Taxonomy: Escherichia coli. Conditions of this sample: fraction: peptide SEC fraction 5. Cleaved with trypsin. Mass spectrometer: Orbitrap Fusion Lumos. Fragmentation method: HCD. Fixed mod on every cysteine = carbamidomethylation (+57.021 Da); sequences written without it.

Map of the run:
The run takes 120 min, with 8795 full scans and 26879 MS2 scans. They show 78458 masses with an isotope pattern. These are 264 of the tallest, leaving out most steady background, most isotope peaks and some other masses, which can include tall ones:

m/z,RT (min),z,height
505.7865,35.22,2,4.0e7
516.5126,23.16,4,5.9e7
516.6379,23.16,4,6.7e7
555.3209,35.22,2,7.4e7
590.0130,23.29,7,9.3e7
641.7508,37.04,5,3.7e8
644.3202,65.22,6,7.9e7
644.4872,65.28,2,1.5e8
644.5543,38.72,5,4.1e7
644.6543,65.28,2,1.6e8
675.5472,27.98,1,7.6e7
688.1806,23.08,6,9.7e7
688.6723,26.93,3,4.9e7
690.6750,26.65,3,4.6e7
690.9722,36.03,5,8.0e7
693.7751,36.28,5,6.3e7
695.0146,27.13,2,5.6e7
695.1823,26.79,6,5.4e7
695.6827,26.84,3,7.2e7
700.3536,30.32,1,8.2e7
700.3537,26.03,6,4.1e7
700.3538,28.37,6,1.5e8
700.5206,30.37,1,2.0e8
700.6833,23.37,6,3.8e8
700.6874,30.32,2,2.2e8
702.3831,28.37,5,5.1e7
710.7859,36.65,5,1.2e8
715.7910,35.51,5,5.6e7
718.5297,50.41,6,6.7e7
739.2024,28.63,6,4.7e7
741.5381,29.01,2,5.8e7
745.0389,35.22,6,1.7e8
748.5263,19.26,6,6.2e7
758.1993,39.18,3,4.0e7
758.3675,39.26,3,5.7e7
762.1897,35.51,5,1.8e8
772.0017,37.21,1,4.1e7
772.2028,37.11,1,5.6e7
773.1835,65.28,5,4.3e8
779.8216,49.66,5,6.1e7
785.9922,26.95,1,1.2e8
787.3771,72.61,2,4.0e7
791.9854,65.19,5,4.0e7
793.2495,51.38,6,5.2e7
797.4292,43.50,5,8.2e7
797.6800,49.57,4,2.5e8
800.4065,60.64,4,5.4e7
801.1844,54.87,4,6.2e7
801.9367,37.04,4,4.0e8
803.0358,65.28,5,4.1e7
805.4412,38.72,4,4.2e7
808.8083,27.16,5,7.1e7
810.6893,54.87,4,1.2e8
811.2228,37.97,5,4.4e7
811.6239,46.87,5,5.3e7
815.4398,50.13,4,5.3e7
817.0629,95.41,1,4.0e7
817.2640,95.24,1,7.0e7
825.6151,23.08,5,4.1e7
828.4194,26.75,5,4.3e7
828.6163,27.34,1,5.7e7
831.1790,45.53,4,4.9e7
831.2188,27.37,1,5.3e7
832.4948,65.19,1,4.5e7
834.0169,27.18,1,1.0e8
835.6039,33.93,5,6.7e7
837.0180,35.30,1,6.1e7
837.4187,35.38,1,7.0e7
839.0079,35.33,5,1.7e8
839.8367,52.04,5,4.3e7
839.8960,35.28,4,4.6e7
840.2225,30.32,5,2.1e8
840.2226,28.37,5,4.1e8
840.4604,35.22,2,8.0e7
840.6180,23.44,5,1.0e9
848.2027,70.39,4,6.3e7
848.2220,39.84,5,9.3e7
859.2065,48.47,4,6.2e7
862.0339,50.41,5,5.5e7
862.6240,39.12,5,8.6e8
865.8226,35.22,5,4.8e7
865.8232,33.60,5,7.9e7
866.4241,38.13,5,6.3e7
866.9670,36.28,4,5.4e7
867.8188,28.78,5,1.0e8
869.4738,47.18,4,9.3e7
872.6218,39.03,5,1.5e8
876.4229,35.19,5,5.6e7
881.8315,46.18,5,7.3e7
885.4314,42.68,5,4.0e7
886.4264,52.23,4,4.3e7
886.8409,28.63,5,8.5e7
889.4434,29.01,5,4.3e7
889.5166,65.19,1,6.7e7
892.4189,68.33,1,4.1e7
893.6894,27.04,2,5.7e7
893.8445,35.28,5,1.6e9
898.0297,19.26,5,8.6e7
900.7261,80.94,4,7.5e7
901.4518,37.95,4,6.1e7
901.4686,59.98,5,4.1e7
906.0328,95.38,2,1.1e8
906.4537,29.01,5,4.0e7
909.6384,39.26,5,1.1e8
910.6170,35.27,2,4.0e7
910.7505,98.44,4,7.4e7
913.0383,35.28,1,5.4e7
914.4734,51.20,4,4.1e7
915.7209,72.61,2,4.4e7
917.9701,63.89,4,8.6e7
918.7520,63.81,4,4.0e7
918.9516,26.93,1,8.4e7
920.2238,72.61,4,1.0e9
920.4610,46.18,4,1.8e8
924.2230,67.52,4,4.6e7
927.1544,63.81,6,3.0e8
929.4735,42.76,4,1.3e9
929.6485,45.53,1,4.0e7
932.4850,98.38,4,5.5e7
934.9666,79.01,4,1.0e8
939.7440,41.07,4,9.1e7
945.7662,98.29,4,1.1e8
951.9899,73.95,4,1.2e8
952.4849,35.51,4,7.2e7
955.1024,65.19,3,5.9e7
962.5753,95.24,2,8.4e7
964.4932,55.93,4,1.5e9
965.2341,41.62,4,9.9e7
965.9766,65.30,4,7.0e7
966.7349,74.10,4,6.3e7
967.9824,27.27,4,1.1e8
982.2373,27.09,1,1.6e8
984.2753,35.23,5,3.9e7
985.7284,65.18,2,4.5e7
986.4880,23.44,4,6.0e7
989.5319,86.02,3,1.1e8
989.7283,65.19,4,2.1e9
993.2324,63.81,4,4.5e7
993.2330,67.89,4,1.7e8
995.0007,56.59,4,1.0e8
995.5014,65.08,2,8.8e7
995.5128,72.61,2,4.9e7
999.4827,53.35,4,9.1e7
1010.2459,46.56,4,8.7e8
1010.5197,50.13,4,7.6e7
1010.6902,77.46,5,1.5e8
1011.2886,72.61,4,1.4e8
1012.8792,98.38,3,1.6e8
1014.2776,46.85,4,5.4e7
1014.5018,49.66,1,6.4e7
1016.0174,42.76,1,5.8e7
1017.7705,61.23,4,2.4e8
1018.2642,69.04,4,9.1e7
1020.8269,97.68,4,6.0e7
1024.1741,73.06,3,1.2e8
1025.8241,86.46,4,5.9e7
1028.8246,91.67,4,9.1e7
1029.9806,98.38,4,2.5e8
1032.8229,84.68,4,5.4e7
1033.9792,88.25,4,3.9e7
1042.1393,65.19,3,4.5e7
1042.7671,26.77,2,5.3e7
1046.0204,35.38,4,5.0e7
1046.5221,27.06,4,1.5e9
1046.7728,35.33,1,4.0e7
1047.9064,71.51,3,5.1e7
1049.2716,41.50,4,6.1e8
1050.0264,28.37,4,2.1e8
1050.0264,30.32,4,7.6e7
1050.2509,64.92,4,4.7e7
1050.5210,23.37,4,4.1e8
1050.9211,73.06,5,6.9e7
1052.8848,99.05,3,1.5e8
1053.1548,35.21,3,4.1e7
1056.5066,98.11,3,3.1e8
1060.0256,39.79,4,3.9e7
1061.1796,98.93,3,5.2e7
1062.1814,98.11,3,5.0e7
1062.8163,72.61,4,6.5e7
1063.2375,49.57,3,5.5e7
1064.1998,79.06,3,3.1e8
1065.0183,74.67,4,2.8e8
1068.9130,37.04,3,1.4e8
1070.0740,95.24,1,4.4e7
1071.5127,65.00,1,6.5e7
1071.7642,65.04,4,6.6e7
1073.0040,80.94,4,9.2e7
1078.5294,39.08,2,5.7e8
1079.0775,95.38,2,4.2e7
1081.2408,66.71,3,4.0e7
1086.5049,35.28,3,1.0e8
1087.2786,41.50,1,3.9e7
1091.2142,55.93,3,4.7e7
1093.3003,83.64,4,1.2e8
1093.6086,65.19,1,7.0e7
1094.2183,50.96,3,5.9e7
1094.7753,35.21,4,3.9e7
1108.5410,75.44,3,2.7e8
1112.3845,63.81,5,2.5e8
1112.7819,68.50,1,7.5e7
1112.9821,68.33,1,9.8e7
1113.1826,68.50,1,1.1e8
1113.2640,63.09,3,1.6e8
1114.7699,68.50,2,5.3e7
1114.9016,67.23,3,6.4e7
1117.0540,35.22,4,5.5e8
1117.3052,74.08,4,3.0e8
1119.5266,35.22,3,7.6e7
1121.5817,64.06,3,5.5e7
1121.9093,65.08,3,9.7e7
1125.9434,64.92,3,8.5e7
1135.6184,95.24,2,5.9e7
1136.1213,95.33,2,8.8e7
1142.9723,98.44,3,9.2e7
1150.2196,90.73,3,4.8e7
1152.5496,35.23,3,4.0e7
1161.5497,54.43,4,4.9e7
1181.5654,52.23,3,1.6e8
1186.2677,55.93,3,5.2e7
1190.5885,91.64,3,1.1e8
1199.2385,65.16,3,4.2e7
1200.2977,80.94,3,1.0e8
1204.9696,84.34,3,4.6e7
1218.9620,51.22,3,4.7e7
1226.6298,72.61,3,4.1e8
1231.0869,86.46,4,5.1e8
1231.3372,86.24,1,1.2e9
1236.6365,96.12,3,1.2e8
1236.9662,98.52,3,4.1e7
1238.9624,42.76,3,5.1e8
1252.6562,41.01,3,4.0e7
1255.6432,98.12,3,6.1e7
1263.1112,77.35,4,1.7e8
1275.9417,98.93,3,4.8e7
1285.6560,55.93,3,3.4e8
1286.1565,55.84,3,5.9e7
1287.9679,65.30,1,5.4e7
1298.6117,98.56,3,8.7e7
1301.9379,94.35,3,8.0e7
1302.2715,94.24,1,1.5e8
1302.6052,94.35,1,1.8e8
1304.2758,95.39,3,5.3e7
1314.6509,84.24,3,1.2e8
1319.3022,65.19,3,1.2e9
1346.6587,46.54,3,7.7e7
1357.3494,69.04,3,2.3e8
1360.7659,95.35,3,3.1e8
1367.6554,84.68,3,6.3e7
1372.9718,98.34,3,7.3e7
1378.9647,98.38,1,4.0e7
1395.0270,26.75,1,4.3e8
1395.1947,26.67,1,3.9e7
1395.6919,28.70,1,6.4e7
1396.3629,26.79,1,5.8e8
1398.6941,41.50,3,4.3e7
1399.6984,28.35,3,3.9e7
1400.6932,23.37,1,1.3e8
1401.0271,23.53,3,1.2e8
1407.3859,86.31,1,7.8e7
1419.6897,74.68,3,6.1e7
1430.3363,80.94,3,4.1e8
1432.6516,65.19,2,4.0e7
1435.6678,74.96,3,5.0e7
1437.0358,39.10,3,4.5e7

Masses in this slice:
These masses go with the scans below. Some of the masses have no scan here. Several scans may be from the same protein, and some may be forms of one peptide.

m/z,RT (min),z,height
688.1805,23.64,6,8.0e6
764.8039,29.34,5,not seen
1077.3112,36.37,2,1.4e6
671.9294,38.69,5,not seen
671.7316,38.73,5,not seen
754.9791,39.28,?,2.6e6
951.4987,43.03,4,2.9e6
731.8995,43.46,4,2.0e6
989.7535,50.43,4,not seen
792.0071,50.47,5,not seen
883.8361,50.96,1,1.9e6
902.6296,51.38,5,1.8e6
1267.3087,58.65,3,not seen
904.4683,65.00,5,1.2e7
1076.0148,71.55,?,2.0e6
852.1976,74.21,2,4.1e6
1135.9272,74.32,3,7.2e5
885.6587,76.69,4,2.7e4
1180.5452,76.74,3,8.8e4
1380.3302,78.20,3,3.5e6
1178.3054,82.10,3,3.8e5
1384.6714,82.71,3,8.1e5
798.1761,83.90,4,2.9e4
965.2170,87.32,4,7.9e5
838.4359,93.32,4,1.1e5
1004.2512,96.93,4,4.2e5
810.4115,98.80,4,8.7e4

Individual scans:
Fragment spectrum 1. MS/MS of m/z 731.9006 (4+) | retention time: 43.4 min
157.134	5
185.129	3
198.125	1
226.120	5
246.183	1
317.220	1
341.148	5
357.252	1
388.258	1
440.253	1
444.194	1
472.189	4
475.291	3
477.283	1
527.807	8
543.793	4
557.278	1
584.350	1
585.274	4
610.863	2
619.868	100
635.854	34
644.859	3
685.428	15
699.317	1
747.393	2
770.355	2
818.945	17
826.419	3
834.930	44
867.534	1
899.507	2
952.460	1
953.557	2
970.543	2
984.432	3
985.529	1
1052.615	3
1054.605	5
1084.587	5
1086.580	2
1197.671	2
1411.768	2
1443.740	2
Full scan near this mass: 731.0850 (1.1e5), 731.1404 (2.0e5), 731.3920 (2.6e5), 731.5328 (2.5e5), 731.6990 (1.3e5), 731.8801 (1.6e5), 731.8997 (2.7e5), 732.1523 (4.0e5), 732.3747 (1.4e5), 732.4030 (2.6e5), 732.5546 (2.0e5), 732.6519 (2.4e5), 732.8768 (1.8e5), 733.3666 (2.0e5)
Ions assigned: 635.854 y13(2+), 157.134 a2, 543.793 y11(2+), 185.129 b2, 1086.580 y11, 985.529 y10
Top candidate: LANQVIVALNIAAM[+15.9949]SEALTLATKAGVNPD 35%
Protein: 2-hydroxy-3-oxopropionate reductase (garR, P0ABQ2), if the peptide is right

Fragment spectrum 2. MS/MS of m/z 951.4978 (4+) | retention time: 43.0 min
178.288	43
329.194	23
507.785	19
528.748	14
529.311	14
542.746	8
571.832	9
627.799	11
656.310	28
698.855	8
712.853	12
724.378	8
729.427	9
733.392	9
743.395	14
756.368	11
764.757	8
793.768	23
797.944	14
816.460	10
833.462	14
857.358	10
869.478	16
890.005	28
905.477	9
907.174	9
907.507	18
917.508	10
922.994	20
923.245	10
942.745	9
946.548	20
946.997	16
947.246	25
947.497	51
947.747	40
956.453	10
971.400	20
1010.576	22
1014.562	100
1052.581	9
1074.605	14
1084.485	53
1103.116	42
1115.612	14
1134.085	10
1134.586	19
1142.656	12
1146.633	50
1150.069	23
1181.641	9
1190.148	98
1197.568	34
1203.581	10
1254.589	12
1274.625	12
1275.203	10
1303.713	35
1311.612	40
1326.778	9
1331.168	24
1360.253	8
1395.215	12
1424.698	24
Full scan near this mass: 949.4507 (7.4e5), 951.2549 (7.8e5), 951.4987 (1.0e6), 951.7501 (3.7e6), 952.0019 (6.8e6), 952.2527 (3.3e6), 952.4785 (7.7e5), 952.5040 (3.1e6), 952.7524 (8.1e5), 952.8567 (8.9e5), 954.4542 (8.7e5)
Ions assigned: 1014.562 y10, 1190.148 y23(2+), 1084.485 b11, 947.497 prec-NH3(4+)+i, 1146.633 y22(2+), 1103.116 y21(2+), 1311.612 b14, 947.747 prec-NH3(4+)+2i, 1303.713 y26(2+), 1197.568 b12, 656.310 b14(2+), 890.005 y17(2+), 947.246 prec-NH3(4+), 1331.168 b27(2+), 1424.698 b15, 793.768 y23(3+), 329.194 y3, 1010.576 y19(2+), 971.400 b10, 946.548 y18(2+), 507.785 y10(2+), 907.507 y27(3+)+i, 869.478 y26(3+), 946.997 prec-H2O(4+), 833.462 y16(2+), 529.311 y5, 797.944 y15(2+), 1074.605 y20(2+), 1274.625 b26(2+), 1254.589 b13, 1395.215 b28(2+), 712.853 b15(2+), 1142.656 y11, 627.799 b13(2+), 756.368 b16(2+), 1275.203 y25(2+), 816.460 y8, 857.358 b8, 956.453 b20(2+), 917.508 y9, 1181.641 y23-NH3(2+), 571.832 y11(2+), 907.174 y27(3+), 729.427 y7, 1326.778 y13, 1360.253 y27(2+), 542.746 b11(2+), 764.757 y22(3+)
Top candidate: DGFQSNHAGGILGGISSGQQIIAHMALKPTSSITVPGR 99%
Protein: Chorismate synthase (aroC, P63610)

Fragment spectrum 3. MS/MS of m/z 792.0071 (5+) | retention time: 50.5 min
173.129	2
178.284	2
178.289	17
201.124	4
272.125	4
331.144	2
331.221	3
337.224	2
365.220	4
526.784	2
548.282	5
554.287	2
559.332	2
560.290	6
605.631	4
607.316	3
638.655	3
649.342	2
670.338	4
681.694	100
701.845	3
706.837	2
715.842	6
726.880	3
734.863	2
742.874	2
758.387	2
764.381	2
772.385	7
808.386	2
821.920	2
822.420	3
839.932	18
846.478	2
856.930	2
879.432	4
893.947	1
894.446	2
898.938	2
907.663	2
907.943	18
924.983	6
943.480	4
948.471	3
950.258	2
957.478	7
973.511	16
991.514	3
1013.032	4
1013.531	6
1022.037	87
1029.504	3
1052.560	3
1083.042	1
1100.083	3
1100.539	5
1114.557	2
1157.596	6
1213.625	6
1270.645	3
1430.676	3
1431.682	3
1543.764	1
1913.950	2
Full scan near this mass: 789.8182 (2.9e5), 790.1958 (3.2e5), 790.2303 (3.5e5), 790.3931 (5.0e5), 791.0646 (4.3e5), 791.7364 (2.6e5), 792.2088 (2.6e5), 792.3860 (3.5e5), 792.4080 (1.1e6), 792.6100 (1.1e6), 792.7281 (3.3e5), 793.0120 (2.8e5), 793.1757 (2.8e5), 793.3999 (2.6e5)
Ions assigned: 681.694 y18(3+), 1022.037 y18(2+), 907.943 b18(2+), 839.932 y14(2+), 973.511 y17(2+), 957.478 b19(2+), 772.385 b15(2+), 560.290 y14(3+), 1213.625 b12, 1013.531 y18-NH3(2+), 924.983 y16(2+), 715.842 b14(2+), 1157.596 y21(2+), 1100.539 b11, 201.124 b2, 1013.032 y18-H2O(2+), 879.432 b17(2+), 272.125 VDG internal, 365.220 PPGI internal, 1029.504 b10, 1431.682 b14+i, 822.420 b16(2+)+i, 331.221 y2, 948.471 b19-H2O(2+), 1270.645 b13, 607.316 b12(2+), 1100.083 y20(2+), 1430.676 b14, 1052.560 y8, 821.920 b16(2+), 649.342 y17(3+), 526.784 y8(2+), 898.938 b18-H2O(2+), 706.837 b14-H2O(2+), 331.144 LGC internal, 173.129 a2, 734.863 y12(2+), 559.332 y4, 1913.950 b19, 1083.042 b22(2+), 1543.764 b15
Top candidate: VTTFGESHGLALGCIVDGVPPGIPLTEADLQHDLDRR 99%
Protein: Chorismate synthase (aroC, P63610)

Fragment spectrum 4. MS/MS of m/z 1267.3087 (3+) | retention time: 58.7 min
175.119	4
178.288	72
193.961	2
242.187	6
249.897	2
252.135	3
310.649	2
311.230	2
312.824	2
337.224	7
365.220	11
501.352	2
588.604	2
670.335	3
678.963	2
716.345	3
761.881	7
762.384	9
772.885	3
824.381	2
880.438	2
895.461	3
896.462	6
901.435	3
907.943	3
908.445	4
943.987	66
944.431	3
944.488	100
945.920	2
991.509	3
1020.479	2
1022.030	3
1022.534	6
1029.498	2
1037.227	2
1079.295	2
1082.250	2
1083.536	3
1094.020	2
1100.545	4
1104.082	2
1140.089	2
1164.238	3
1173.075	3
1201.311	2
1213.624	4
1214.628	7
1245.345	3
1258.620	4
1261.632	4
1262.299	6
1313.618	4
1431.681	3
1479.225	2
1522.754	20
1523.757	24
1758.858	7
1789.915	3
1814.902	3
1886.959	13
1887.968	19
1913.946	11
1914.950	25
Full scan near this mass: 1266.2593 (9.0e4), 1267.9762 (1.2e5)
Against scan 3, the neutral mass is about 156.09 Da lighter. Recurring here: scan 3's b10, b11, b12, b18(2+) and b19. Shifted by that mass, divided by the ion's charge: scan 3's y8 to 896.462 (y7 here), y14(2+) to 761.881 (y13(2+) here), y17(2+) to 895.461 (y16(2+) here), y18(2+) to 943.987 (y17(2+) here), y20(2+) to 1022.030 (y19(2+) here).
Ions assigned: 944.488 y17(2+)+i, 943.987 y17(2+), 1914.950 b19+i, 1523.757 y13+i, 1522.754 y13, 1887.968 y17+i, 1886.959 y17, 365.220 PPGI internal, 1913.946 b19, 762.384 y13(2+)+i, 761.881 y13(2+), 896.462 y7, 1022.534 y19(2+)+i, 1213.624 b12, 1100.545 b11, 908.445 b18(2+)+i, 1261.632 prec-NH3(3+), 175.119 y1, 1789.915 y16, 252.135 PPG internal, 1022.030 y19(2+), 895.461 y16(2+), 907.943 b18(2+), 1029.498 b10
Top candidate: VTTFGESHGLALGCIVDGVPPGIPLTEADLQHDLDR 90%
Protein: Chorismate synthase (aroC, P63610)

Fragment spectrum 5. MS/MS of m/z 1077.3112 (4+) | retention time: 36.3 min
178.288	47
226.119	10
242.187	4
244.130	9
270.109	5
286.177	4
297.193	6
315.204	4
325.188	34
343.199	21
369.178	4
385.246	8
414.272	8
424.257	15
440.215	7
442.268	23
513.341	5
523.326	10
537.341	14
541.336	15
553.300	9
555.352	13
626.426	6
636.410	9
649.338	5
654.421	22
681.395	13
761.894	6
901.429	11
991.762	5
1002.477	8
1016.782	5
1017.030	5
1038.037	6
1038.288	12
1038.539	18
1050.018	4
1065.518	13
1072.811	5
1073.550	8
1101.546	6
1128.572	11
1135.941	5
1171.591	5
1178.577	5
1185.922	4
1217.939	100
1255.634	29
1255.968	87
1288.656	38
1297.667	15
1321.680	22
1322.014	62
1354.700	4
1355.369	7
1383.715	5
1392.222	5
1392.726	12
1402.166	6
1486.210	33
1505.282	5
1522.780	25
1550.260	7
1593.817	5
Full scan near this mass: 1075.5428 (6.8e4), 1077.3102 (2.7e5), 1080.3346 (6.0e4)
Ions assigned: 1217.939 y33(3+), 1255.968 y34(3+)+i, 1322.014 y36(3+)+i, 1288.656 y35(3+), 325.188 b4-H2O, 1486.210 y26(2+), 1255.634 y34(3+), 1522.780 y13, 442.268 b5, 654.421 b7, 1321.680 y36(3+), 343.199 b4, 1038.539 y38(4+)+2i, 541.336 b6, 424.257 b5-H2O, 1297.667 y11, 1038.288 y38(4+)+i, 1392.726 b27(2+)+i, 901.429 y7, 523.326 b6-H2O, 226.119 b3-H2O, 636.410 b7-H2O, 244.130 b3, 553.300 PGDVAL internal, 1002.477 y8, 414.272 a5, 385.246 VSVV internal, 440.215 PGDVA internal, 1550.260 y27(2+), 626.426 a7, 761.894 y13(2+), 1402.166 y24(2+), 1101.546 y9, 1038.037 y38(4+), 297.193 KPA internal, 270.109 PGD internal, 513.341 a6, 1383.715 y38(3+), 1072.811 prec-NH3(4+), 649.338 y11(2+), 1593.817 y14, 1392.222 b27(2+), 242.187 LK internal, 1354.700 y37(3+), 286.177 VSV internal, 369.178 PGDV internal, 315.204 a4
Top candidate: GVSVVVLPGDVALKPAPEGATMHWYHAPQPVVTPEEEELR at M+1 90%
Protein: Pyruvate dehydrogenase [ubiquinone] (poxB, P07003)

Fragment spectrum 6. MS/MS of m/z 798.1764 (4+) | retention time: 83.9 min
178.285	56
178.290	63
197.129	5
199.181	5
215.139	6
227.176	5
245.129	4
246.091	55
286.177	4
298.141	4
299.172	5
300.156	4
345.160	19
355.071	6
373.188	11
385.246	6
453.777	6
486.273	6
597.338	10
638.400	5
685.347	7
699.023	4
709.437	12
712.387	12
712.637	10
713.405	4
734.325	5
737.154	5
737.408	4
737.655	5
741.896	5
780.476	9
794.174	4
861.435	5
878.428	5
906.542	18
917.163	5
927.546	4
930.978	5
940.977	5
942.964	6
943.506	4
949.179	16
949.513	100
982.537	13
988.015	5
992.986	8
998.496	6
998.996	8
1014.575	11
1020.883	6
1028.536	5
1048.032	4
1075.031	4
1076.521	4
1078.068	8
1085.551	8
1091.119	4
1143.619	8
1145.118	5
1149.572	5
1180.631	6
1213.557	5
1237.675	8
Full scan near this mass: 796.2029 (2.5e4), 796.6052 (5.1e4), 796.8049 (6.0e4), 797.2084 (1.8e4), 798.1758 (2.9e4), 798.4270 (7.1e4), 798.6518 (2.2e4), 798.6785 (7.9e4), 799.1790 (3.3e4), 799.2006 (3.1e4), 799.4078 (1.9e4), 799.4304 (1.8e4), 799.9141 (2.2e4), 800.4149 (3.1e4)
Ions assigned: 246.091 b2, 345.160 b3, 949.179 y26(3+), 709.437 y7, 373.188 PFQ internal, 1014.575 y10, 780.476 y8, 1143.619 y11, 486.273 PFQL internal, 1180.631 y22(2+), 638.400 y6, 1145.118 y21(2+), 927.546 y9, 943.506 b17-H2O(2+), 300.156 LAD internal
Top candidate: MNVPFQLADSALDKLFLE[+14.0157]ESFAAGLHALK 20%; MNVPFQLADSALD[+14.0157]KLFLEESFAAGLHALK 5%; MNVPFQLAD[+14.0157]SALDKLFLEESFAAGLHALK 5%
Protein: Phosphoserine aminotransferase (serC, Q8XEA7), if the peptide is right

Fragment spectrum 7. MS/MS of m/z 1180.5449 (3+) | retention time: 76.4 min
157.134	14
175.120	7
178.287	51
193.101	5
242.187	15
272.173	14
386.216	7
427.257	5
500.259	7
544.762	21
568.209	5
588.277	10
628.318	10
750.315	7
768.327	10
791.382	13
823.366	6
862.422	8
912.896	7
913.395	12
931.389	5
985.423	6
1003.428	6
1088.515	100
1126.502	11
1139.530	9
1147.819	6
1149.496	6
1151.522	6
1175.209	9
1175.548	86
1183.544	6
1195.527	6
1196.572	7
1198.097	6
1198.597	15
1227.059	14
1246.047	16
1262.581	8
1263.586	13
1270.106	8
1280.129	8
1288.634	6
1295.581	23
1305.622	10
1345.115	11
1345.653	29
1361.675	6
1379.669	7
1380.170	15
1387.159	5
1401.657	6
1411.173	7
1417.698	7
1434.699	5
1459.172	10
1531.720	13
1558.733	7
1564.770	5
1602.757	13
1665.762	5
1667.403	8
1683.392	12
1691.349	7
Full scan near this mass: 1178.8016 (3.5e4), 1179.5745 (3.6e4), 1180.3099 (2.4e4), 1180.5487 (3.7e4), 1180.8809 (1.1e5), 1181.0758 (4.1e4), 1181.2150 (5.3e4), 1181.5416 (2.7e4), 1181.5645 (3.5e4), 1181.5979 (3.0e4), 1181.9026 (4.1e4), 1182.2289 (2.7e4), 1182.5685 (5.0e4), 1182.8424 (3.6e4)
Ions assigned: 1088.515 y9, 1175.548 y10, 1345.653 y12, 544.762 y9(2+), 272.173 y2, 791.382 y6, 1531.720 y14, 1602.757 y15, 628.318 y5, 588.277 y10(2+), 768.327 b7, 1139.530 y21(2+), 862.422 y7, 1262.581 b11, 500.259 y4, 175.120 y1, 750.315 b7-H2O, 386.216 y3, 1288.634 y11, 1149.496 b10, 568.209 b5, 931.389 b8
Top candidate: FM[+15.9949]SDASIYAFLSM[+15.9949]EQAIADAGLSPEAYQNNPR 99%
Protein: 3-oxoacyl-[acyl-carrier-protein] synthase 1 (fabB, P0A953)

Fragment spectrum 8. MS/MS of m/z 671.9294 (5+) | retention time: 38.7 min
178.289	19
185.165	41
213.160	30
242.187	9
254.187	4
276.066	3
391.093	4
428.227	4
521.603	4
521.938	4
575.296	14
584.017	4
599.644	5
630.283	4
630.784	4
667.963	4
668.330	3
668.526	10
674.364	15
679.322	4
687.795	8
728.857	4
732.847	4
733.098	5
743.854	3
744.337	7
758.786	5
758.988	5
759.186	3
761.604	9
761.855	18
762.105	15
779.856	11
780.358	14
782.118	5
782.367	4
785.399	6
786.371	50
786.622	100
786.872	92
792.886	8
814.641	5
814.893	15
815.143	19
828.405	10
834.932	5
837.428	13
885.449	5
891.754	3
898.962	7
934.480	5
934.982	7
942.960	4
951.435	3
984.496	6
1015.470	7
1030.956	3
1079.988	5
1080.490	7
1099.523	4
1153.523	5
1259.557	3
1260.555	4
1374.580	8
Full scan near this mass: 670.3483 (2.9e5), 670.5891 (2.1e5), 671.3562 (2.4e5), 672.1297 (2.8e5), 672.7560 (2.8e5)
Ions assigned: 185.165 a2, 213.160 b2, 674.364 y6, 575.296 y5, 780.358 y13(2+)+i, 837.428 y7, 779.856 y13(2+), 668.526 prec-NH3(5+)+i, 687.795 y11(2+), 1374.580 y11, 934.982 b18(2+)+i, 744.337 y12(2+), 898.962 b17(2+), 984.496 y8, 785.399 b15(2+), 599.644 b17(3+), 834.932 b16(2+), 934.480 b18(2+), 630.784 y10(2+)+i, 630.283 y10(2+), 1099.523 y9, 391.093 DCD internal, 428.227 y4, 1260.555 y10+i, 1259.557 y10, 668.330 prec-NH3(5+)
Top candidate: VLVDGAQAVMHHPVDVQALDCDFYVFSGHK at M+1 90%
Protein: Cysteine desulfurase (sufS, Q7ADI4)

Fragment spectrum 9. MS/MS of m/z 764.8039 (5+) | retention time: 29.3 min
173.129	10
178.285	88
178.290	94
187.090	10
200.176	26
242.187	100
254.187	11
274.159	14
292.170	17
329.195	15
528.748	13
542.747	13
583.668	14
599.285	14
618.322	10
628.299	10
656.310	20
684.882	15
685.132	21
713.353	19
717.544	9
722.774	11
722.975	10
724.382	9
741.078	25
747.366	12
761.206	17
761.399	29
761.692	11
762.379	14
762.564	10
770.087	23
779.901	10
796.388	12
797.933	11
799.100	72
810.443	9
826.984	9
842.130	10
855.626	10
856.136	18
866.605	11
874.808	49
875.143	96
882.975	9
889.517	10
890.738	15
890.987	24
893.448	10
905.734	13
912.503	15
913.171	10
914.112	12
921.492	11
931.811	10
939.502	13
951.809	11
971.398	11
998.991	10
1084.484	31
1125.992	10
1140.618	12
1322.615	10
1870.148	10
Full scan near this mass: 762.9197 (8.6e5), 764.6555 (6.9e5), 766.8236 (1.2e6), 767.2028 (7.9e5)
Ions assigned: 875.143 y26(3+)+i, 799.100 y23(3+), 874.808 y26(3+), 1084.484 b11, 741.078 y21(3+), 770.087 y22(3+), 656.310 b14(2+), 329.195 y3, 912.503 y27(3+), 599.285 b12(2+), 542.747 b11(2+), 747.366 b16-H2O(2+), 971.398 b10
Top candidate: DGFQSNHAGGILGGISSGQQIIAHM[+15.9949]ALKPTSSITVPGR at M+1 55%
Protein: Chorismate synthase (aroC, P63610), if the peptide is right

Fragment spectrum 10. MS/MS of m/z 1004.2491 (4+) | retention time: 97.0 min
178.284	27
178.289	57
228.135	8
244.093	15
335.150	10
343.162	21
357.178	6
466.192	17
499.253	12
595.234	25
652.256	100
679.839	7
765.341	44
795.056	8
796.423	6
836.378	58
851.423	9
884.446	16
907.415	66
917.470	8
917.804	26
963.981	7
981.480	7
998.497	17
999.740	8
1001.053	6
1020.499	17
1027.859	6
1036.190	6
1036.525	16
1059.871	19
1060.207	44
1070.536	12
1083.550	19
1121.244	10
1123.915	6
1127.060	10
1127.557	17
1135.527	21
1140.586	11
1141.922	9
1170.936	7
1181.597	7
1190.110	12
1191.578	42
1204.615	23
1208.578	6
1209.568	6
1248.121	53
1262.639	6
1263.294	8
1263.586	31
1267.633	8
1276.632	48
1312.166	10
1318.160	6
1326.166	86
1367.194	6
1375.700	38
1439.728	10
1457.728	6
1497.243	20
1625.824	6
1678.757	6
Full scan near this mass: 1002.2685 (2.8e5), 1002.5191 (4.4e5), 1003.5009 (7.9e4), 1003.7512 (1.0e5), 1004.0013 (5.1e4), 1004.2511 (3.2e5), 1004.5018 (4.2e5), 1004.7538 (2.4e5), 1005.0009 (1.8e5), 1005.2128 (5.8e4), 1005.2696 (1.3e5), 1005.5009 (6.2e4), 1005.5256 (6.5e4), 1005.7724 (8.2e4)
Ions assigned: none made
Top candidate: no peptide assigned
Several fragments fit a peptide of similar m/z: ELEAAMRDDTILVSIMHVNNEIGVVQDIAAIGEMCR (4+), giving 335.150 y2, 466.192 y3, 595.234 y4, 652.256 y5, 765.341 y6, 836.378 y7, 907.415 y8, 1020.499 y9, 1135.527 y10, 1263.586 y11, 1457.728 b13

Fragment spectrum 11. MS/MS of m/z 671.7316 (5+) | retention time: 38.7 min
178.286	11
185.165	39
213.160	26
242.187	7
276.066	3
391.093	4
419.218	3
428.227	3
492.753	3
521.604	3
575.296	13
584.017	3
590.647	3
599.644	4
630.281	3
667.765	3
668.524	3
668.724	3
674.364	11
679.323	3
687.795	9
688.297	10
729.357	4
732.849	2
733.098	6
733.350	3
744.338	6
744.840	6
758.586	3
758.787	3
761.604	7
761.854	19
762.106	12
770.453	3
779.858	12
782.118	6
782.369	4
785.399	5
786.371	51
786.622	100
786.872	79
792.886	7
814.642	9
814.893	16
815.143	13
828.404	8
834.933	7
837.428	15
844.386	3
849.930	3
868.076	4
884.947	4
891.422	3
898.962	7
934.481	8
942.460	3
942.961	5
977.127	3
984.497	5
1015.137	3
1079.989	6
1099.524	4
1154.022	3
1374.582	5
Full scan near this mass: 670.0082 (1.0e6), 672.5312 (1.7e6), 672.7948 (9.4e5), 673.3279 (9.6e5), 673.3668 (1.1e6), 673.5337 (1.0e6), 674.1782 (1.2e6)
Ions assigned: 185.165 a2, 213.160 b2, 837.428 y7, 575.296 y5, 779.858 y13(2+), 674.364 y6, 688.297 y11(2+)+i, 687.795 y11(2+), 934.481 b18(2+), 834.933 b16(2+), 898.962 b17(2+), 744.840 y12(2+)+i, 744.338 y12(2+), 984.497 y8, 1374.582 y11, 785.399 b15(2+), 1099.524 y9, 599.644 b17(3+), 391.093 DCD internal, 428.227 y4, 492.753 y8(2+), 419.218 y7(2+), 891.422 y23(3+), 1015.137 y27(3+), 630.281 y10(2+)
Top candidate: VLVDGAQAVMHHPVDVQALDCDFYVFSGHK 99%
Protein: Cysteine desulfurase (sufS, Q7ADI4)

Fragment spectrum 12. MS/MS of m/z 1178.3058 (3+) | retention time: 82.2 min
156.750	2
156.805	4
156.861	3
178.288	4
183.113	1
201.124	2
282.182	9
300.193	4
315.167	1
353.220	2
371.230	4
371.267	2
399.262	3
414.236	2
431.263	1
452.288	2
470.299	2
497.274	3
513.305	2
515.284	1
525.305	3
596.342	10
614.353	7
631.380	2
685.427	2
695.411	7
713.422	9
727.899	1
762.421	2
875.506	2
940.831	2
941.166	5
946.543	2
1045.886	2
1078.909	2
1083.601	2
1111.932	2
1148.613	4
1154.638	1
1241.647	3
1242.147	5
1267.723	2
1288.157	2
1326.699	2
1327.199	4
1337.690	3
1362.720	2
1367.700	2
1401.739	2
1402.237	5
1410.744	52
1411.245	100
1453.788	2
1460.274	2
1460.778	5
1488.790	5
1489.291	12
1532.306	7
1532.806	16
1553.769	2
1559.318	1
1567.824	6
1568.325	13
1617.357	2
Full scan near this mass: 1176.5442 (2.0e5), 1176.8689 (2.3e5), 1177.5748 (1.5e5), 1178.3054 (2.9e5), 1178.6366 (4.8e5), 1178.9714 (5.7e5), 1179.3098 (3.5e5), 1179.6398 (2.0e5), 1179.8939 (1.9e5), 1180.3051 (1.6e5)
Ions assigned: 1411.245 y27(2+)+i, 1410.744 y27(2+), 1532.806 y30(2+)+i, 1568.325 y31(2+)+i, 1489.291 y29(2+)+i, 596.342 b7-H2O, 713.422 b8, 282.182 b3-H2O, 695.411 b8-H2O, 614.353 b7, 1532.306 y30(2+), 1567.824 y31(2+), 1460.778 y28(2+)+i, 1242.147 y23(2+)+i, 1488.790 y29(2+), 1402.237 y27-NH3(2+), 300.193 b3, 1148.613 y21(2+), 1327.199 y25(2+)+i, 371.230 TVVA internal, 399.262 b4, 1241.647 y23(2+), 1267.723 y12, 470.299 b5, 1460.274 y28(2+), 452.288 b5-H2O, 414.236 y4-NH3, 201.124 b2, 1083.601 y10, 946.543 y9, 1453.788 y14, 631.380 y6, 685.427 a8, 371.267 a4, 1326.699 y25(2+), 1401.739 y27-H2O(2+), 875.506 y8, 1617.357 y32(2+), 762.421 y7, 431.263 y4, 1559.318 y31-NH3(2+), 183.113 b2-H2O, 315.167 SIN internal, 1154.638 y11
Top candidate: VTVVASGVPAGLGEPVFDRLDADIAHALMSINAVK 99%
Protein: Chorismate synthase (aroC, P63610)

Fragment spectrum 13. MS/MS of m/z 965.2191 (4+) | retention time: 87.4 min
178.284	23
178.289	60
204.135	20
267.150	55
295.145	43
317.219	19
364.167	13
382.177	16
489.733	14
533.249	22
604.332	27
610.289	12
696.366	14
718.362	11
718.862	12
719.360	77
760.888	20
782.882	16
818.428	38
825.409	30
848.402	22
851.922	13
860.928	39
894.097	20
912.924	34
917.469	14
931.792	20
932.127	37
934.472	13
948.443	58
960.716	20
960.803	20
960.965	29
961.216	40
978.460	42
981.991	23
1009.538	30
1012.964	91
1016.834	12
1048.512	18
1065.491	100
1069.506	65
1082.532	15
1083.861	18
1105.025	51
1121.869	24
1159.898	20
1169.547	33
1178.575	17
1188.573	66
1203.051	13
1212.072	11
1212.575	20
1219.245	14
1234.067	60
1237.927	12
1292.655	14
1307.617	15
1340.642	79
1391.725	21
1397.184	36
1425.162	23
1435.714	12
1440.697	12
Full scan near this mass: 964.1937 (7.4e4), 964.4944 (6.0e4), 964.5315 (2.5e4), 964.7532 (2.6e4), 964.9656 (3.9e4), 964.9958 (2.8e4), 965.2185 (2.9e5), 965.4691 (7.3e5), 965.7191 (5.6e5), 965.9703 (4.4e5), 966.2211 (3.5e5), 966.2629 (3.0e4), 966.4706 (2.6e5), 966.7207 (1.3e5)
Ions assigned: 1065.491 y10, 1012.964 y18(2+), 1340.642 b24(2+), 719.360 y7, 1188.573 y33(3+), 1069.506 y19(2+), 1234.067 y22(2+), 948.443 y17(2+), 267.150 a2, 1105.025 y20(2+), 295.145 b2, 978.460 y9, 961.216 prec-NH3(4+)+i, 860.928 b16(2+), 818.428 y8, 932.127 b25(3+)+i, 1397.184 b25(2+), 912.924 y16(2+), 1169.547 y21(2+), 825.409 b15(2+), 1009.538 b9, 960.965 prec-NH3(4+), 604.332 y6, 1121.869 y31(3+), 1425.162 y26(2+), 981.991 b18(2+), 533.249 y10(2+), 848.402 y15(2+), 1391.725 b13, 960.803 b26(3+), 204.135 y2, 1212.575 b22(2+)+i, 760.888 b14(2+), 894.097 b24(3+), 960.716 prec-H2O(4+), 931.792 b25(3+), 317.219 y3, 1178.575 y11, 382.177 b3, 782.882 y14(2+), 1307.617 y12, 1292.655 b12, 489.733 y9(2+), 696.366 b13(2+), 917.469 b17(2+), 364.167 b3-H2O, 851.922 b16-H2O(2+), 718.862 y13(2+)+i, 1435.714 y13, 1440.697 b26(2+), 610.289 b5, 1237.927 b34(3+), 718.362 y13(2+), 1212.072 b22(2+)
Top candidate: FFSIDGTKLPDAVEEAIEAEMEKEISCVDSAELGK 99%
Protein: Phosphoglucosamine mutase (glmM, Q8X9L2)

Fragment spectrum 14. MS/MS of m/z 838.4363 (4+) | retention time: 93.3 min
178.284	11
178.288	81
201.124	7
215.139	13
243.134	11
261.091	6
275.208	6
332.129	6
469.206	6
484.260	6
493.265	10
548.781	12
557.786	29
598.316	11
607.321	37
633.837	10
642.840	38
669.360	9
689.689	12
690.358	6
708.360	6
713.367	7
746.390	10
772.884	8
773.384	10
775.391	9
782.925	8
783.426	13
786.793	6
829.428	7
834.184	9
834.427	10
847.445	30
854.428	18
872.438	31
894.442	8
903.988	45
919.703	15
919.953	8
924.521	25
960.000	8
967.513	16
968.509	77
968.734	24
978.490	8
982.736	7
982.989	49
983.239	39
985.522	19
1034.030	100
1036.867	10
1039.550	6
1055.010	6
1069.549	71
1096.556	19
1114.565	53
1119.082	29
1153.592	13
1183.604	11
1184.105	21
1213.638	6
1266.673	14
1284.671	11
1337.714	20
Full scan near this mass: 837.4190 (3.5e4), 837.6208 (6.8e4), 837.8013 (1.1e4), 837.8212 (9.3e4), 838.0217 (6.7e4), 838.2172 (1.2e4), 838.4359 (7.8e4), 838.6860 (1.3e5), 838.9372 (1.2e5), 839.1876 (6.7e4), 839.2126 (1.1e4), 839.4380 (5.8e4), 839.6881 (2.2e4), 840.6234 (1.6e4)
Ions assigned: 1034.030 y17(2+), 968.509 y16(2+), 1069.549 y18(2+), 1114.565 b10, 903.988 y15(2+), 642.840 b12(2+), 607.321 b11(2+), 872.438 b8, 847.445 y14(2+), 557.786 b10(2+), 1119.082 y19(2+), 924.521 y7, 1184.105 y20(2+)+i, 1337.714 y11, 985.522 b9, 1096.556 b10-H2O, 854.428 b8-H2O, 967.513 b9-H2O, 1266.673 y10, 1153.592 y9, 215.139 a2, 783.426 y13(2+)+i, 689.689 y17(3+), 548.781 b10-H2O(2+), 598.316 b11-H2O(2+), 1183.604 y20(2+), 1284.671 b12, 243.134 b2, 834.427 prec-NH3(4+)+i, 633.837 y10(2+), 773.384 b14(2+)+i, 1036.867 y27(3+), 493.265 b9(2+), 746.390 y19(3+), 834.184 prec-NH3(4+), 669.360 y11(2+), 772.884 b14(2+), 960.000 y16-NH3(2+), 782.925 y13(2+), 713.367 y18(3+), 829.428 b15(2+), 332.129 AME internal, 261.091 ME internal, 275.208 y2, 708.360 b13(2+), 1039.550 y8, 1213.638 b11
Top candidate: ELGTKDDLLEVAMELENIALNDPYFIEKK 99%
Protein: Citrate synthase (gltA, P0ABH7)

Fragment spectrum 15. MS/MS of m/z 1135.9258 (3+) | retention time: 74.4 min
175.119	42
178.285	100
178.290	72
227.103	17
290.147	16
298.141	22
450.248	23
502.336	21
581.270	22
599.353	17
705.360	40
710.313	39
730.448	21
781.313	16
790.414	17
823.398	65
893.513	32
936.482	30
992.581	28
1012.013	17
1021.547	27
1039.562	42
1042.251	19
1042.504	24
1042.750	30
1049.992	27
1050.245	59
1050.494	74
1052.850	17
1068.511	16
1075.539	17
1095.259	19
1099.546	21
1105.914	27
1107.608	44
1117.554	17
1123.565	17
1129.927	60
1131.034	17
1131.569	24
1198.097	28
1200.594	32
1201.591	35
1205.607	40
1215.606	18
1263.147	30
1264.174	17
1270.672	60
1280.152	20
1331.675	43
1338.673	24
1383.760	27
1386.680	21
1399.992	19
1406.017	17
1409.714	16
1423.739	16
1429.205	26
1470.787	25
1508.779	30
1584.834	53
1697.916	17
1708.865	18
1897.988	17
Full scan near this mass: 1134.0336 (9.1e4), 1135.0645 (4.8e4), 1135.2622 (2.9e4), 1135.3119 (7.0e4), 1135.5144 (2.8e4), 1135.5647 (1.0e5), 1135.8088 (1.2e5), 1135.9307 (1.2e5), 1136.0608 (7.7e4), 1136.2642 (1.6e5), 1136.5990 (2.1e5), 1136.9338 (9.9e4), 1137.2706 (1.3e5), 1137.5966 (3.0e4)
Ions assigned: 1129.927 prec-H2O(3+), 1584.834 y15, 175.119 y1, 1263.147 y24(2+), 1470.787 y14, 1708.865 b17, 1697.916 y16
Top candidate: ELGANVIAIGCEPNGVNINAE[+14.0157]VGATDVRALQAR 15%; ELGANVIAIGCEPNGVNINAEVGATDVR[+14.0157]ALQAR 10%; ELGANVIAIGCEPNGVNINAEVGATD[+14.0157]VRALQAR 5%
Protein: Phosphoglucosamine mutase (glmM, Q8X9L2), if the peptide is right

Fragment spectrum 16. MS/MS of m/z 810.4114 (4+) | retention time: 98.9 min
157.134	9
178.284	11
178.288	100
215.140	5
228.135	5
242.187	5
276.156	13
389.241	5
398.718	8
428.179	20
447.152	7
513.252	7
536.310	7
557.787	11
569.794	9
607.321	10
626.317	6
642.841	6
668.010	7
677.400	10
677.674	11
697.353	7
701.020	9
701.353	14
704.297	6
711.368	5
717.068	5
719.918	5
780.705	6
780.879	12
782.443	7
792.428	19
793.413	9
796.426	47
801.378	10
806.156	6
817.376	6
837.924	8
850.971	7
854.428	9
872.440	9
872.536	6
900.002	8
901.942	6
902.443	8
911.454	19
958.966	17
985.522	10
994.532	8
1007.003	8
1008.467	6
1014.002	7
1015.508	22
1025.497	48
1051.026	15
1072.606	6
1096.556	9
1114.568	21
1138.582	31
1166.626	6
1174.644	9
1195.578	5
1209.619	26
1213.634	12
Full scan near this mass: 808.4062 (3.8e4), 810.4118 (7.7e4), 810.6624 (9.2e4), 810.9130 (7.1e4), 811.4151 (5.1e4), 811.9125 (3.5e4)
Compared with scan 14, the neutral mass is about 112.10 Da lighter. Shared peaks include scan 14's b8, b9, b10, b10(2+), b11, b11(2+) and b12(2+).
Ions assigned: 1025.497 y8, 796.426 y6, 1138.582 y9, 1209.619 y10, 1015.508 b18(2+), 1114.568 b10, 911.454 y7, 958.966 b17(2+), 1051.026 b19(2+), 276.156 y2, 1213.634 b11, 780.879 b14(2+), 557.787 b10(2+), 607.321 b11(2+), 985.522 b9, 1096.556 b10-H2O, 569.794 y9(2+), 854.428 b8-H2O, 872.440 b8, 398.718 y6(2+), 902.443 b16(2+)+i, 1007.003 b18-NH3(2+), 536.310 y4, 513.252 y8(2+), 626.317 b6-H2O, 642.841 b12(2+), 901.942 b16(2+), 1008.467 y8-NH3, 806.156 prec-NH3(4+), 215.140 a2, 389.241 y3, 228.135 NI internal
Top candidate: ELGTKDDLLEVAM[+15.9949]ELENIALNDPYFIEK 99%
Protein: Citrate synthase (gltA, P0ABH7)

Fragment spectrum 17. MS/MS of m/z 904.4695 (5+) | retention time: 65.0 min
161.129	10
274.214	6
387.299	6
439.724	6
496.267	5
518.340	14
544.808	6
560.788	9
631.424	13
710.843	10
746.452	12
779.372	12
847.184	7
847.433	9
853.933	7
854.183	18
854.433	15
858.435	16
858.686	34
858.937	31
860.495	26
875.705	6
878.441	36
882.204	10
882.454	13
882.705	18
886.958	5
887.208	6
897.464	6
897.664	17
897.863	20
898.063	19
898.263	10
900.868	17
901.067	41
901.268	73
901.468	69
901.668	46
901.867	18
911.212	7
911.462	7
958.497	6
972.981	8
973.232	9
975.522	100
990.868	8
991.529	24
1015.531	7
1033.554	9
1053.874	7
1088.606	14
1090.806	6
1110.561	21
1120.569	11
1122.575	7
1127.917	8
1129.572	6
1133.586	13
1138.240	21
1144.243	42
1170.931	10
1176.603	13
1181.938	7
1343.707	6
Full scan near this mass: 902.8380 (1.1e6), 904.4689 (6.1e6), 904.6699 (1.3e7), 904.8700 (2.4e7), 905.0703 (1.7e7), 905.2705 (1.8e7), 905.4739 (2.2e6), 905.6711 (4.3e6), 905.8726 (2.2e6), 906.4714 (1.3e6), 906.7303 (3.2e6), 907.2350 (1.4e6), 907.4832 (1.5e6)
Ions assigned: 901.268 prec-NH3(5+)+i, 901.468 prec-NH3(5+)+2i, 901.668 prec-NH3(5+)+3i, 901.067 prec-NH3(5+), 860.495 y8, 900.868 prec-H2O(5+), 854.433 y14-NH3(2+), 1120.569 y29(3+), 853.933 y14-H2O(2+), 1122.575 b21-H2O(2+), 1015.531 b9, 1343.707 b13
Top candidate: [-17.0265]-QVETAARYLGSALYWIAASINIKPGHDYYFYIRSVNTVGK 60%
Protein: Tail component of cryptic prophage CP-933P (Z1916, Q8XDQ6), if the peptide is right

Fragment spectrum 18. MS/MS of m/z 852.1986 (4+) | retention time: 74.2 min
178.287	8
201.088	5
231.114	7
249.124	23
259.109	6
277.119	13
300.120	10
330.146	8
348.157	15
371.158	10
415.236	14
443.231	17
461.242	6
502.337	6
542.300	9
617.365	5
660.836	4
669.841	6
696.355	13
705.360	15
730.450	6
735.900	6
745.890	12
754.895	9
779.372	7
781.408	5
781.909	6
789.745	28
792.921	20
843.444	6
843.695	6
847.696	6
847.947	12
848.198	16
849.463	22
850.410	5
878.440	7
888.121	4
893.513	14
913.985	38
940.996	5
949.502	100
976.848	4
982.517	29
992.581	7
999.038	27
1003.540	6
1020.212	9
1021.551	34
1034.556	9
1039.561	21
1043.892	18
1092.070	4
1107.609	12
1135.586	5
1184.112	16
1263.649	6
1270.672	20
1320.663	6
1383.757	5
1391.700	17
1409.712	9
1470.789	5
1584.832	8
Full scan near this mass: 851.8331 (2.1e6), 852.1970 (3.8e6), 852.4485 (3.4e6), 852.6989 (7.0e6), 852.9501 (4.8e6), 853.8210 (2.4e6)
Ions assigned: 849.463 y16(2+), 792.921 y15(2+), 542.300 y10-NH3(2+), 1584.832 y15, 735.900 y14(2+), 1470.789 y14
Top candidate: ELGANVIAIGCEPNGVNINAE[+14.0157]VGATDVRALQAR 20%; ELGANVIAIGCEPNGVNINAEVGATDVR[+14.0157]ALQAR 10%; ELGANVIAIGCEPNGVNINAEVGATD[+14.0157]VRALQAR 5%
Protein: Phosphoglucosamine mutase (glmM, Q8X9L2), if the peptide is right

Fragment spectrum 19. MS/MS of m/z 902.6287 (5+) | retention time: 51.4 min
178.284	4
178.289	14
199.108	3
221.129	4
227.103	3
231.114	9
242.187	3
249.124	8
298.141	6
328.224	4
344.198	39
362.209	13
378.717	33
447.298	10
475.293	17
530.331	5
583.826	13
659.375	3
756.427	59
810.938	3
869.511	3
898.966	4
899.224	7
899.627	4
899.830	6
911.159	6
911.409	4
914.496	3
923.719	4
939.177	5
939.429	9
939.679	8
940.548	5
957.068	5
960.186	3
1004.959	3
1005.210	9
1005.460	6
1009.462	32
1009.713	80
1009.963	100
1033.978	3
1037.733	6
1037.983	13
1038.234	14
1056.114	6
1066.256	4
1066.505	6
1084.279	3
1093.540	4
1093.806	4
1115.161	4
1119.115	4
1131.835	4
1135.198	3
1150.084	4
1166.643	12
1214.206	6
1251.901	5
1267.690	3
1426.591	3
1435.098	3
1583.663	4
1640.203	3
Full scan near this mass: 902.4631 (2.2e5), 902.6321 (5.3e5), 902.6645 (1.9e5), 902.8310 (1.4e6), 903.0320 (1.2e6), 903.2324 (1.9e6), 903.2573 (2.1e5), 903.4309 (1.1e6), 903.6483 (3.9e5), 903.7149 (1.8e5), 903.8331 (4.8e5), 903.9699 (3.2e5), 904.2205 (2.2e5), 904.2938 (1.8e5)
Ions assigned: 756.427 y6, 344.198 b3-H2O, 378.717 y6(2+), 475.293 b4, 362.209 b3, 583.826 y10(2+), 1166.643 y10, 447.298 a4, 231.114 b2-H2O, 249.124 b2, 899.224 prec-NH3(5+), 1214.206 b32(3+), 298.141 PEA internal, 530.331 y4, 940.548 y8, 1251.901 b33(3+), 1150.084 y20(2+), 1115.161 b29(3+), 1093.540 y19(2+), 328.224 TLL internal, 221.129 a2, 1267.690 y11, 1135.198 y30(3+), 869.511 y7, 659.375 y5
Top candidate: FTLLPTCCLGNCDKGPNMMIDEDTHAHLTPEAIPELLER 90%
Protein: NADH-quinone oxidoreductase subunit E (nuoE, P0AFD1)

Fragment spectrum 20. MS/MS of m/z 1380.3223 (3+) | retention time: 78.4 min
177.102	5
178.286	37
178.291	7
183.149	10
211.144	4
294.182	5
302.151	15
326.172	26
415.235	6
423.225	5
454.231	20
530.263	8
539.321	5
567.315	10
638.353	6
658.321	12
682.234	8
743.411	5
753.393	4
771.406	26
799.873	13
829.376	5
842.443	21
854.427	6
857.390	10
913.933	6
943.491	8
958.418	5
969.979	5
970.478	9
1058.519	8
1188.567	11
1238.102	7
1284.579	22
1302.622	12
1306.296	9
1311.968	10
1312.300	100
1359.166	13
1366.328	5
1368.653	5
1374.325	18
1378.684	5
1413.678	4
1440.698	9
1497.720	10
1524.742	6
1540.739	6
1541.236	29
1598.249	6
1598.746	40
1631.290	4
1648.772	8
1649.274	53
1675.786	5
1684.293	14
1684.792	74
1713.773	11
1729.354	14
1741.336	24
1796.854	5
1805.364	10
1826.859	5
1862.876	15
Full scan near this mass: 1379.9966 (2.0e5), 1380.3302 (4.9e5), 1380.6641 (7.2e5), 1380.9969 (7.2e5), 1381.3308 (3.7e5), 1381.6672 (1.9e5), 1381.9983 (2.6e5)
Ions assigned: 1312.300 y33(3+), 1684.792 y28(2+), 1649.274 y27(2+), 1598.746 y13, 1541.236 y25(2+), 326.172 PID internal, 771.406 b7, 1741.336 y29(2+), 1284.579 y10, 842.443 b8, 454.231 PIDQ internal, 1374.325 prec-H2O(3+), 1862.876 y31(2+), 302.151 b3, 1359.166 y22(2+), 799.873 y13(2+), 1302.622 y21(2+), 658.321 b6, 1713.773 y14, 1188.567 y19(2+), 1805.364 y30(2+), 1497.720 y24(2+), 183.149 PI-CO internal, 567.315 PIDQL internal, 857.390 y14(2+), 970.478 y16(2+), 1440.698 y23(2+), 1058.519 b10, 943.491 b9, 530.263 b5, 1238.102 y20(2+), 913.933 y15(2+), 415.235 b4, 638.353 PIDQLA internal, 743.411 a7, 423.225 y3, 1796.854 y30-NH3(2+), 294.182 y2, 1826.859 y15, 177.102 a2, 1675.786 y28-H2O(2+), 829.376 y6, 958.418 y7, 753.393 b7-H2O, 211.144 PI internal
Top candidate: GFPIDQLATDSNYLEVCYILLN[+0.9840]GEKPTQEQYDEFK 99%
Protein: Citrate synthase (gltA, P0ABH7)

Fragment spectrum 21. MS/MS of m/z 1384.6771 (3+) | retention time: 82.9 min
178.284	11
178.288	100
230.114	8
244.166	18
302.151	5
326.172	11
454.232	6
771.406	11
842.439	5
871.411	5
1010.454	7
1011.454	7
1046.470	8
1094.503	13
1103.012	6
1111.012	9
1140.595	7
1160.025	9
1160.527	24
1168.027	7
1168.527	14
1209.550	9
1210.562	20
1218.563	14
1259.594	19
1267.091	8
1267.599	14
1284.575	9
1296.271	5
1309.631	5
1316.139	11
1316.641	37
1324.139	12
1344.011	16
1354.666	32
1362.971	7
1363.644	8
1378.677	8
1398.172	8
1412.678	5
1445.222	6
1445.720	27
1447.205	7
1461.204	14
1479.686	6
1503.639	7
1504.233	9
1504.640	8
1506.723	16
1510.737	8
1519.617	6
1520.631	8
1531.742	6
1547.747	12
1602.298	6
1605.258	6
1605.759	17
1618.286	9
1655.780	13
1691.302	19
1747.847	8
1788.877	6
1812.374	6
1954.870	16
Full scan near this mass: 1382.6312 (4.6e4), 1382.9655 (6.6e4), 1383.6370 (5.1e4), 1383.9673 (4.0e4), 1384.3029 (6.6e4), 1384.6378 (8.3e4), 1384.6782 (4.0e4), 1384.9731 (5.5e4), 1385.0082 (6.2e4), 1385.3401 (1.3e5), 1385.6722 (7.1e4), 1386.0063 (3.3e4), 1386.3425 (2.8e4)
Ions assigned: 1316.641 y33(3+), 1259.594 b12, 1691.302 y28(2+), 1605.759 y26(2+)+i, 1655.780 y27(2+), 1547.747 y25(2+), 771.406 b7, 1284.575 y10, 1504.233 y24(2+), 1378.677 prec-H2O(3+), 1747.847 y29(2+), 1447.205 y23(2+), 1605.258 y26(2+), 1412.678 y11, 842.439 b8, 302.151 b3
Top candidate: GFPIDQLATDSNYLEVCYILLNGE[+14.0157]KPTQEQYDEFK 15%; GFPIDQLATDSNYLE[+14.0157]VCYILLNGEKPTQEQYDEFK 15%
Protein: Citrate synthase (gltA, P0ABH7), if the peptide is right

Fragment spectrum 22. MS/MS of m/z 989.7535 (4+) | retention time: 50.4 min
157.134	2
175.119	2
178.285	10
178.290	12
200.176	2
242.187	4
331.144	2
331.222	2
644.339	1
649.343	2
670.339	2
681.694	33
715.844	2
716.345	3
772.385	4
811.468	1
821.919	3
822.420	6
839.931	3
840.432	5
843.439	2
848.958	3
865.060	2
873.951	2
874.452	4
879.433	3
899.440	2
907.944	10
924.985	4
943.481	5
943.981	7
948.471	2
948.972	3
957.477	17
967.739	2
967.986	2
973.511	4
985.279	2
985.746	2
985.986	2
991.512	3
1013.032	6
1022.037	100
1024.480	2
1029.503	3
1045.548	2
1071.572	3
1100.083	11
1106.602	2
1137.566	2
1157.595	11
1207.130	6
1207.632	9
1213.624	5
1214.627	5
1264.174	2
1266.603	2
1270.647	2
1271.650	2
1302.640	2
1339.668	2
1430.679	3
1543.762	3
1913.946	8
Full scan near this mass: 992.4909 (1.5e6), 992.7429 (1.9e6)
The same neutral mass as scan 3, at another charge and at about the same time. The peaks in common include that scan's y14(2+), y16(2+), y17(2+), y17(3+), y18(2+), y18(3+), y20(2+) and y21(2+).
Ions assigned: 1022.037 y18(2+), 681.694 y18(3+), 957.477 b19(2+), 1157.595 y21(2+), 1100.083 y20(2+), 907.944 b18(2+), 1207.632 y22(2+)+i, 1913.946 b19, 1013.032 y18-H2O(2+), 822.420 b16(2+)+i, 1207.130 y22(2+), 1214.627 b12+i, 840.432 y14(2+)+i, 1213.624 b12, 924.985 y16(2+), 973.511 y17(2+), 772.385 b15(2+), 821.919 b16(2+), 948.972 b19-H2O(2+)+i, 1543.762 b15, 1071.572 y19(2+), 716.345 b14(2+)+i, 839.931 y14(2+), 1029.503 b10, 879.433 b17(2+), 1430.679 b14, 948.471 b19-H2O(2+), 715.844 b14(2+), 331.222 y2, 649.343 y17(3+), 175.119 y1, 1271.650 b13+i, 331.144 LGC internal, 1270.647 b13
Top candidate: VTTFGESHGLALGCIVDGVPPGIPLTEADLQHDLDRR 90%
Protein: Chorismate synthase (aroC, P63610)

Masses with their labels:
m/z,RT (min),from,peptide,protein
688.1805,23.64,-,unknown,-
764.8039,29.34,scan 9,DGFQSNHAGGILGGISSGQQIIAHM[+15.9949]ALKPTSSITVPGR at M+1 (uncertain),"aroC, if the peptide is right"
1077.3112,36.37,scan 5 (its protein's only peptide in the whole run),GVSVVVLPGDVALKPAPEGATMHWYHAPQPVVTPEEEELR at M+1,poxB (rests on one peptide)
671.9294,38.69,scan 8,VLVDGAQAVMHHPVDVQALDCDFYVFSGHK at M+1,sufS
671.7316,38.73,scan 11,VLVDGAQAVMHHPVDVQALDCDFYVFSGHK,sufS
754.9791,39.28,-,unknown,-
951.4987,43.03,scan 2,DGFQSNHAGGILGGISSGQQIIAHMALKPTSSITVPGR,aroC
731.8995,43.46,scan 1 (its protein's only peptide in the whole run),LANQVIVALNIAAM[+15.9949]SEALTLATKAGVNPD (only a guess),"garR, if the peptide is right (rests on one peptide)"
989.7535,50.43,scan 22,VTTFGESHGLALGCIVDGVPPGIPLTEADLQHDLDRR,aroC
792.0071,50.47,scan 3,VTTFGESHGLALGCIVDGVPPGIPLTEADLQHDLDRR,aroC
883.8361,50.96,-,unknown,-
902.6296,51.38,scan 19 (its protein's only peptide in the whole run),FTLLPTCCLGNCDKGPNMMIDEDTHAHLTPEAIPELLER,nuoE (rests on one peptide)
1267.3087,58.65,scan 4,VTTFGESHGLALGCIVDGVPPGIPLTEADLQHDLDR,aroC
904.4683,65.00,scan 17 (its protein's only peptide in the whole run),[-17.0265]-QVETAARYLGSALYWIAASINIKPGHDYYFYIRSVNTVGK (uncertain),"Tail component of cryptic prophage CP-933P (Q8XDQ6), if the peptide is right (rests on one peptide)"
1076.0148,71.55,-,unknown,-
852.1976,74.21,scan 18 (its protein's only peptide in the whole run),ELGANVIAIGCEPNGVNINAE[+14.0157]VGATDVRALQAR (only a guess),"glmM, if the peptide is right (rests on one peptide)"
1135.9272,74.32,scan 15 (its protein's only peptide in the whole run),ELGANVIAIGCEPNGVNINAE[+14.0157]VGATDVRALQAR (only a guess),"glmM, if the peptide is right (rests on one peptide)"
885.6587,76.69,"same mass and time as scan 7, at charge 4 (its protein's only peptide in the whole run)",FM[+15.9949]SDASIYAFLSM[+15.9949]EQAIADAGLSPEAYQNNPR,fabB (rests on one peptide)
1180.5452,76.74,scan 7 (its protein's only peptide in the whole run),FM[+15.9949]SDASIYAFLSM[+15.9949]EQAIADAGLSPEAYQNNPR,fabB (rests on one peptide)
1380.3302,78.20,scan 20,GFPIDQLATDSNYLEVCYILLN[+0.9840]GEKPTQEQYDEFK,gltA
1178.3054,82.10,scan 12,VTVVASGVPAGLGEPVFDRLDADIAHALMSINAVK,aroC
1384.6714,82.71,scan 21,GFPIDQLATDSNYLEVCYILLNGE[+14.0157]KPTQEQYDEFK (only a guess),"gltA, if the peptide is right"
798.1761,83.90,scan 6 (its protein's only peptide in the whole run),MNVPFQLADSALDKLFLE[+14.0157]ESFAAGLHALK (only a guess),"serC, if the peptide is right (rests on one peptide)"
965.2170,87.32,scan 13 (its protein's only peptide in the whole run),FFSIDGTKLPDAVEEAIEAEMEKEISCVDSAELGK,glmM (rests on one peptide)
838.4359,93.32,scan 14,ELGTKDDLLEVAMELENIALNDPYFIEKK,gltA
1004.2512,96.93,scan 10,unknown,-
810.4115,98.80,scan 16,ELGTKDDLLEVAM[+15.9949]ELENIALNDPYFIEK,gltA

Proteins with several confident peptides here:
- Scans 2, 3, 4, 12 and 22: 4 peptides of Chorismate synthase (aroC, P63610). These scans cover residues 12-48, 207-241 and 266-303 of its 361 residues. Scan 9 may belong here too.
- Scans 14, 16 and 20: 3 peptides of Citrate synthase (gltA, P0ABH7). These scans cover residues 71-105 and 329-357 of its 427 residues. Scan 21 may belong here too.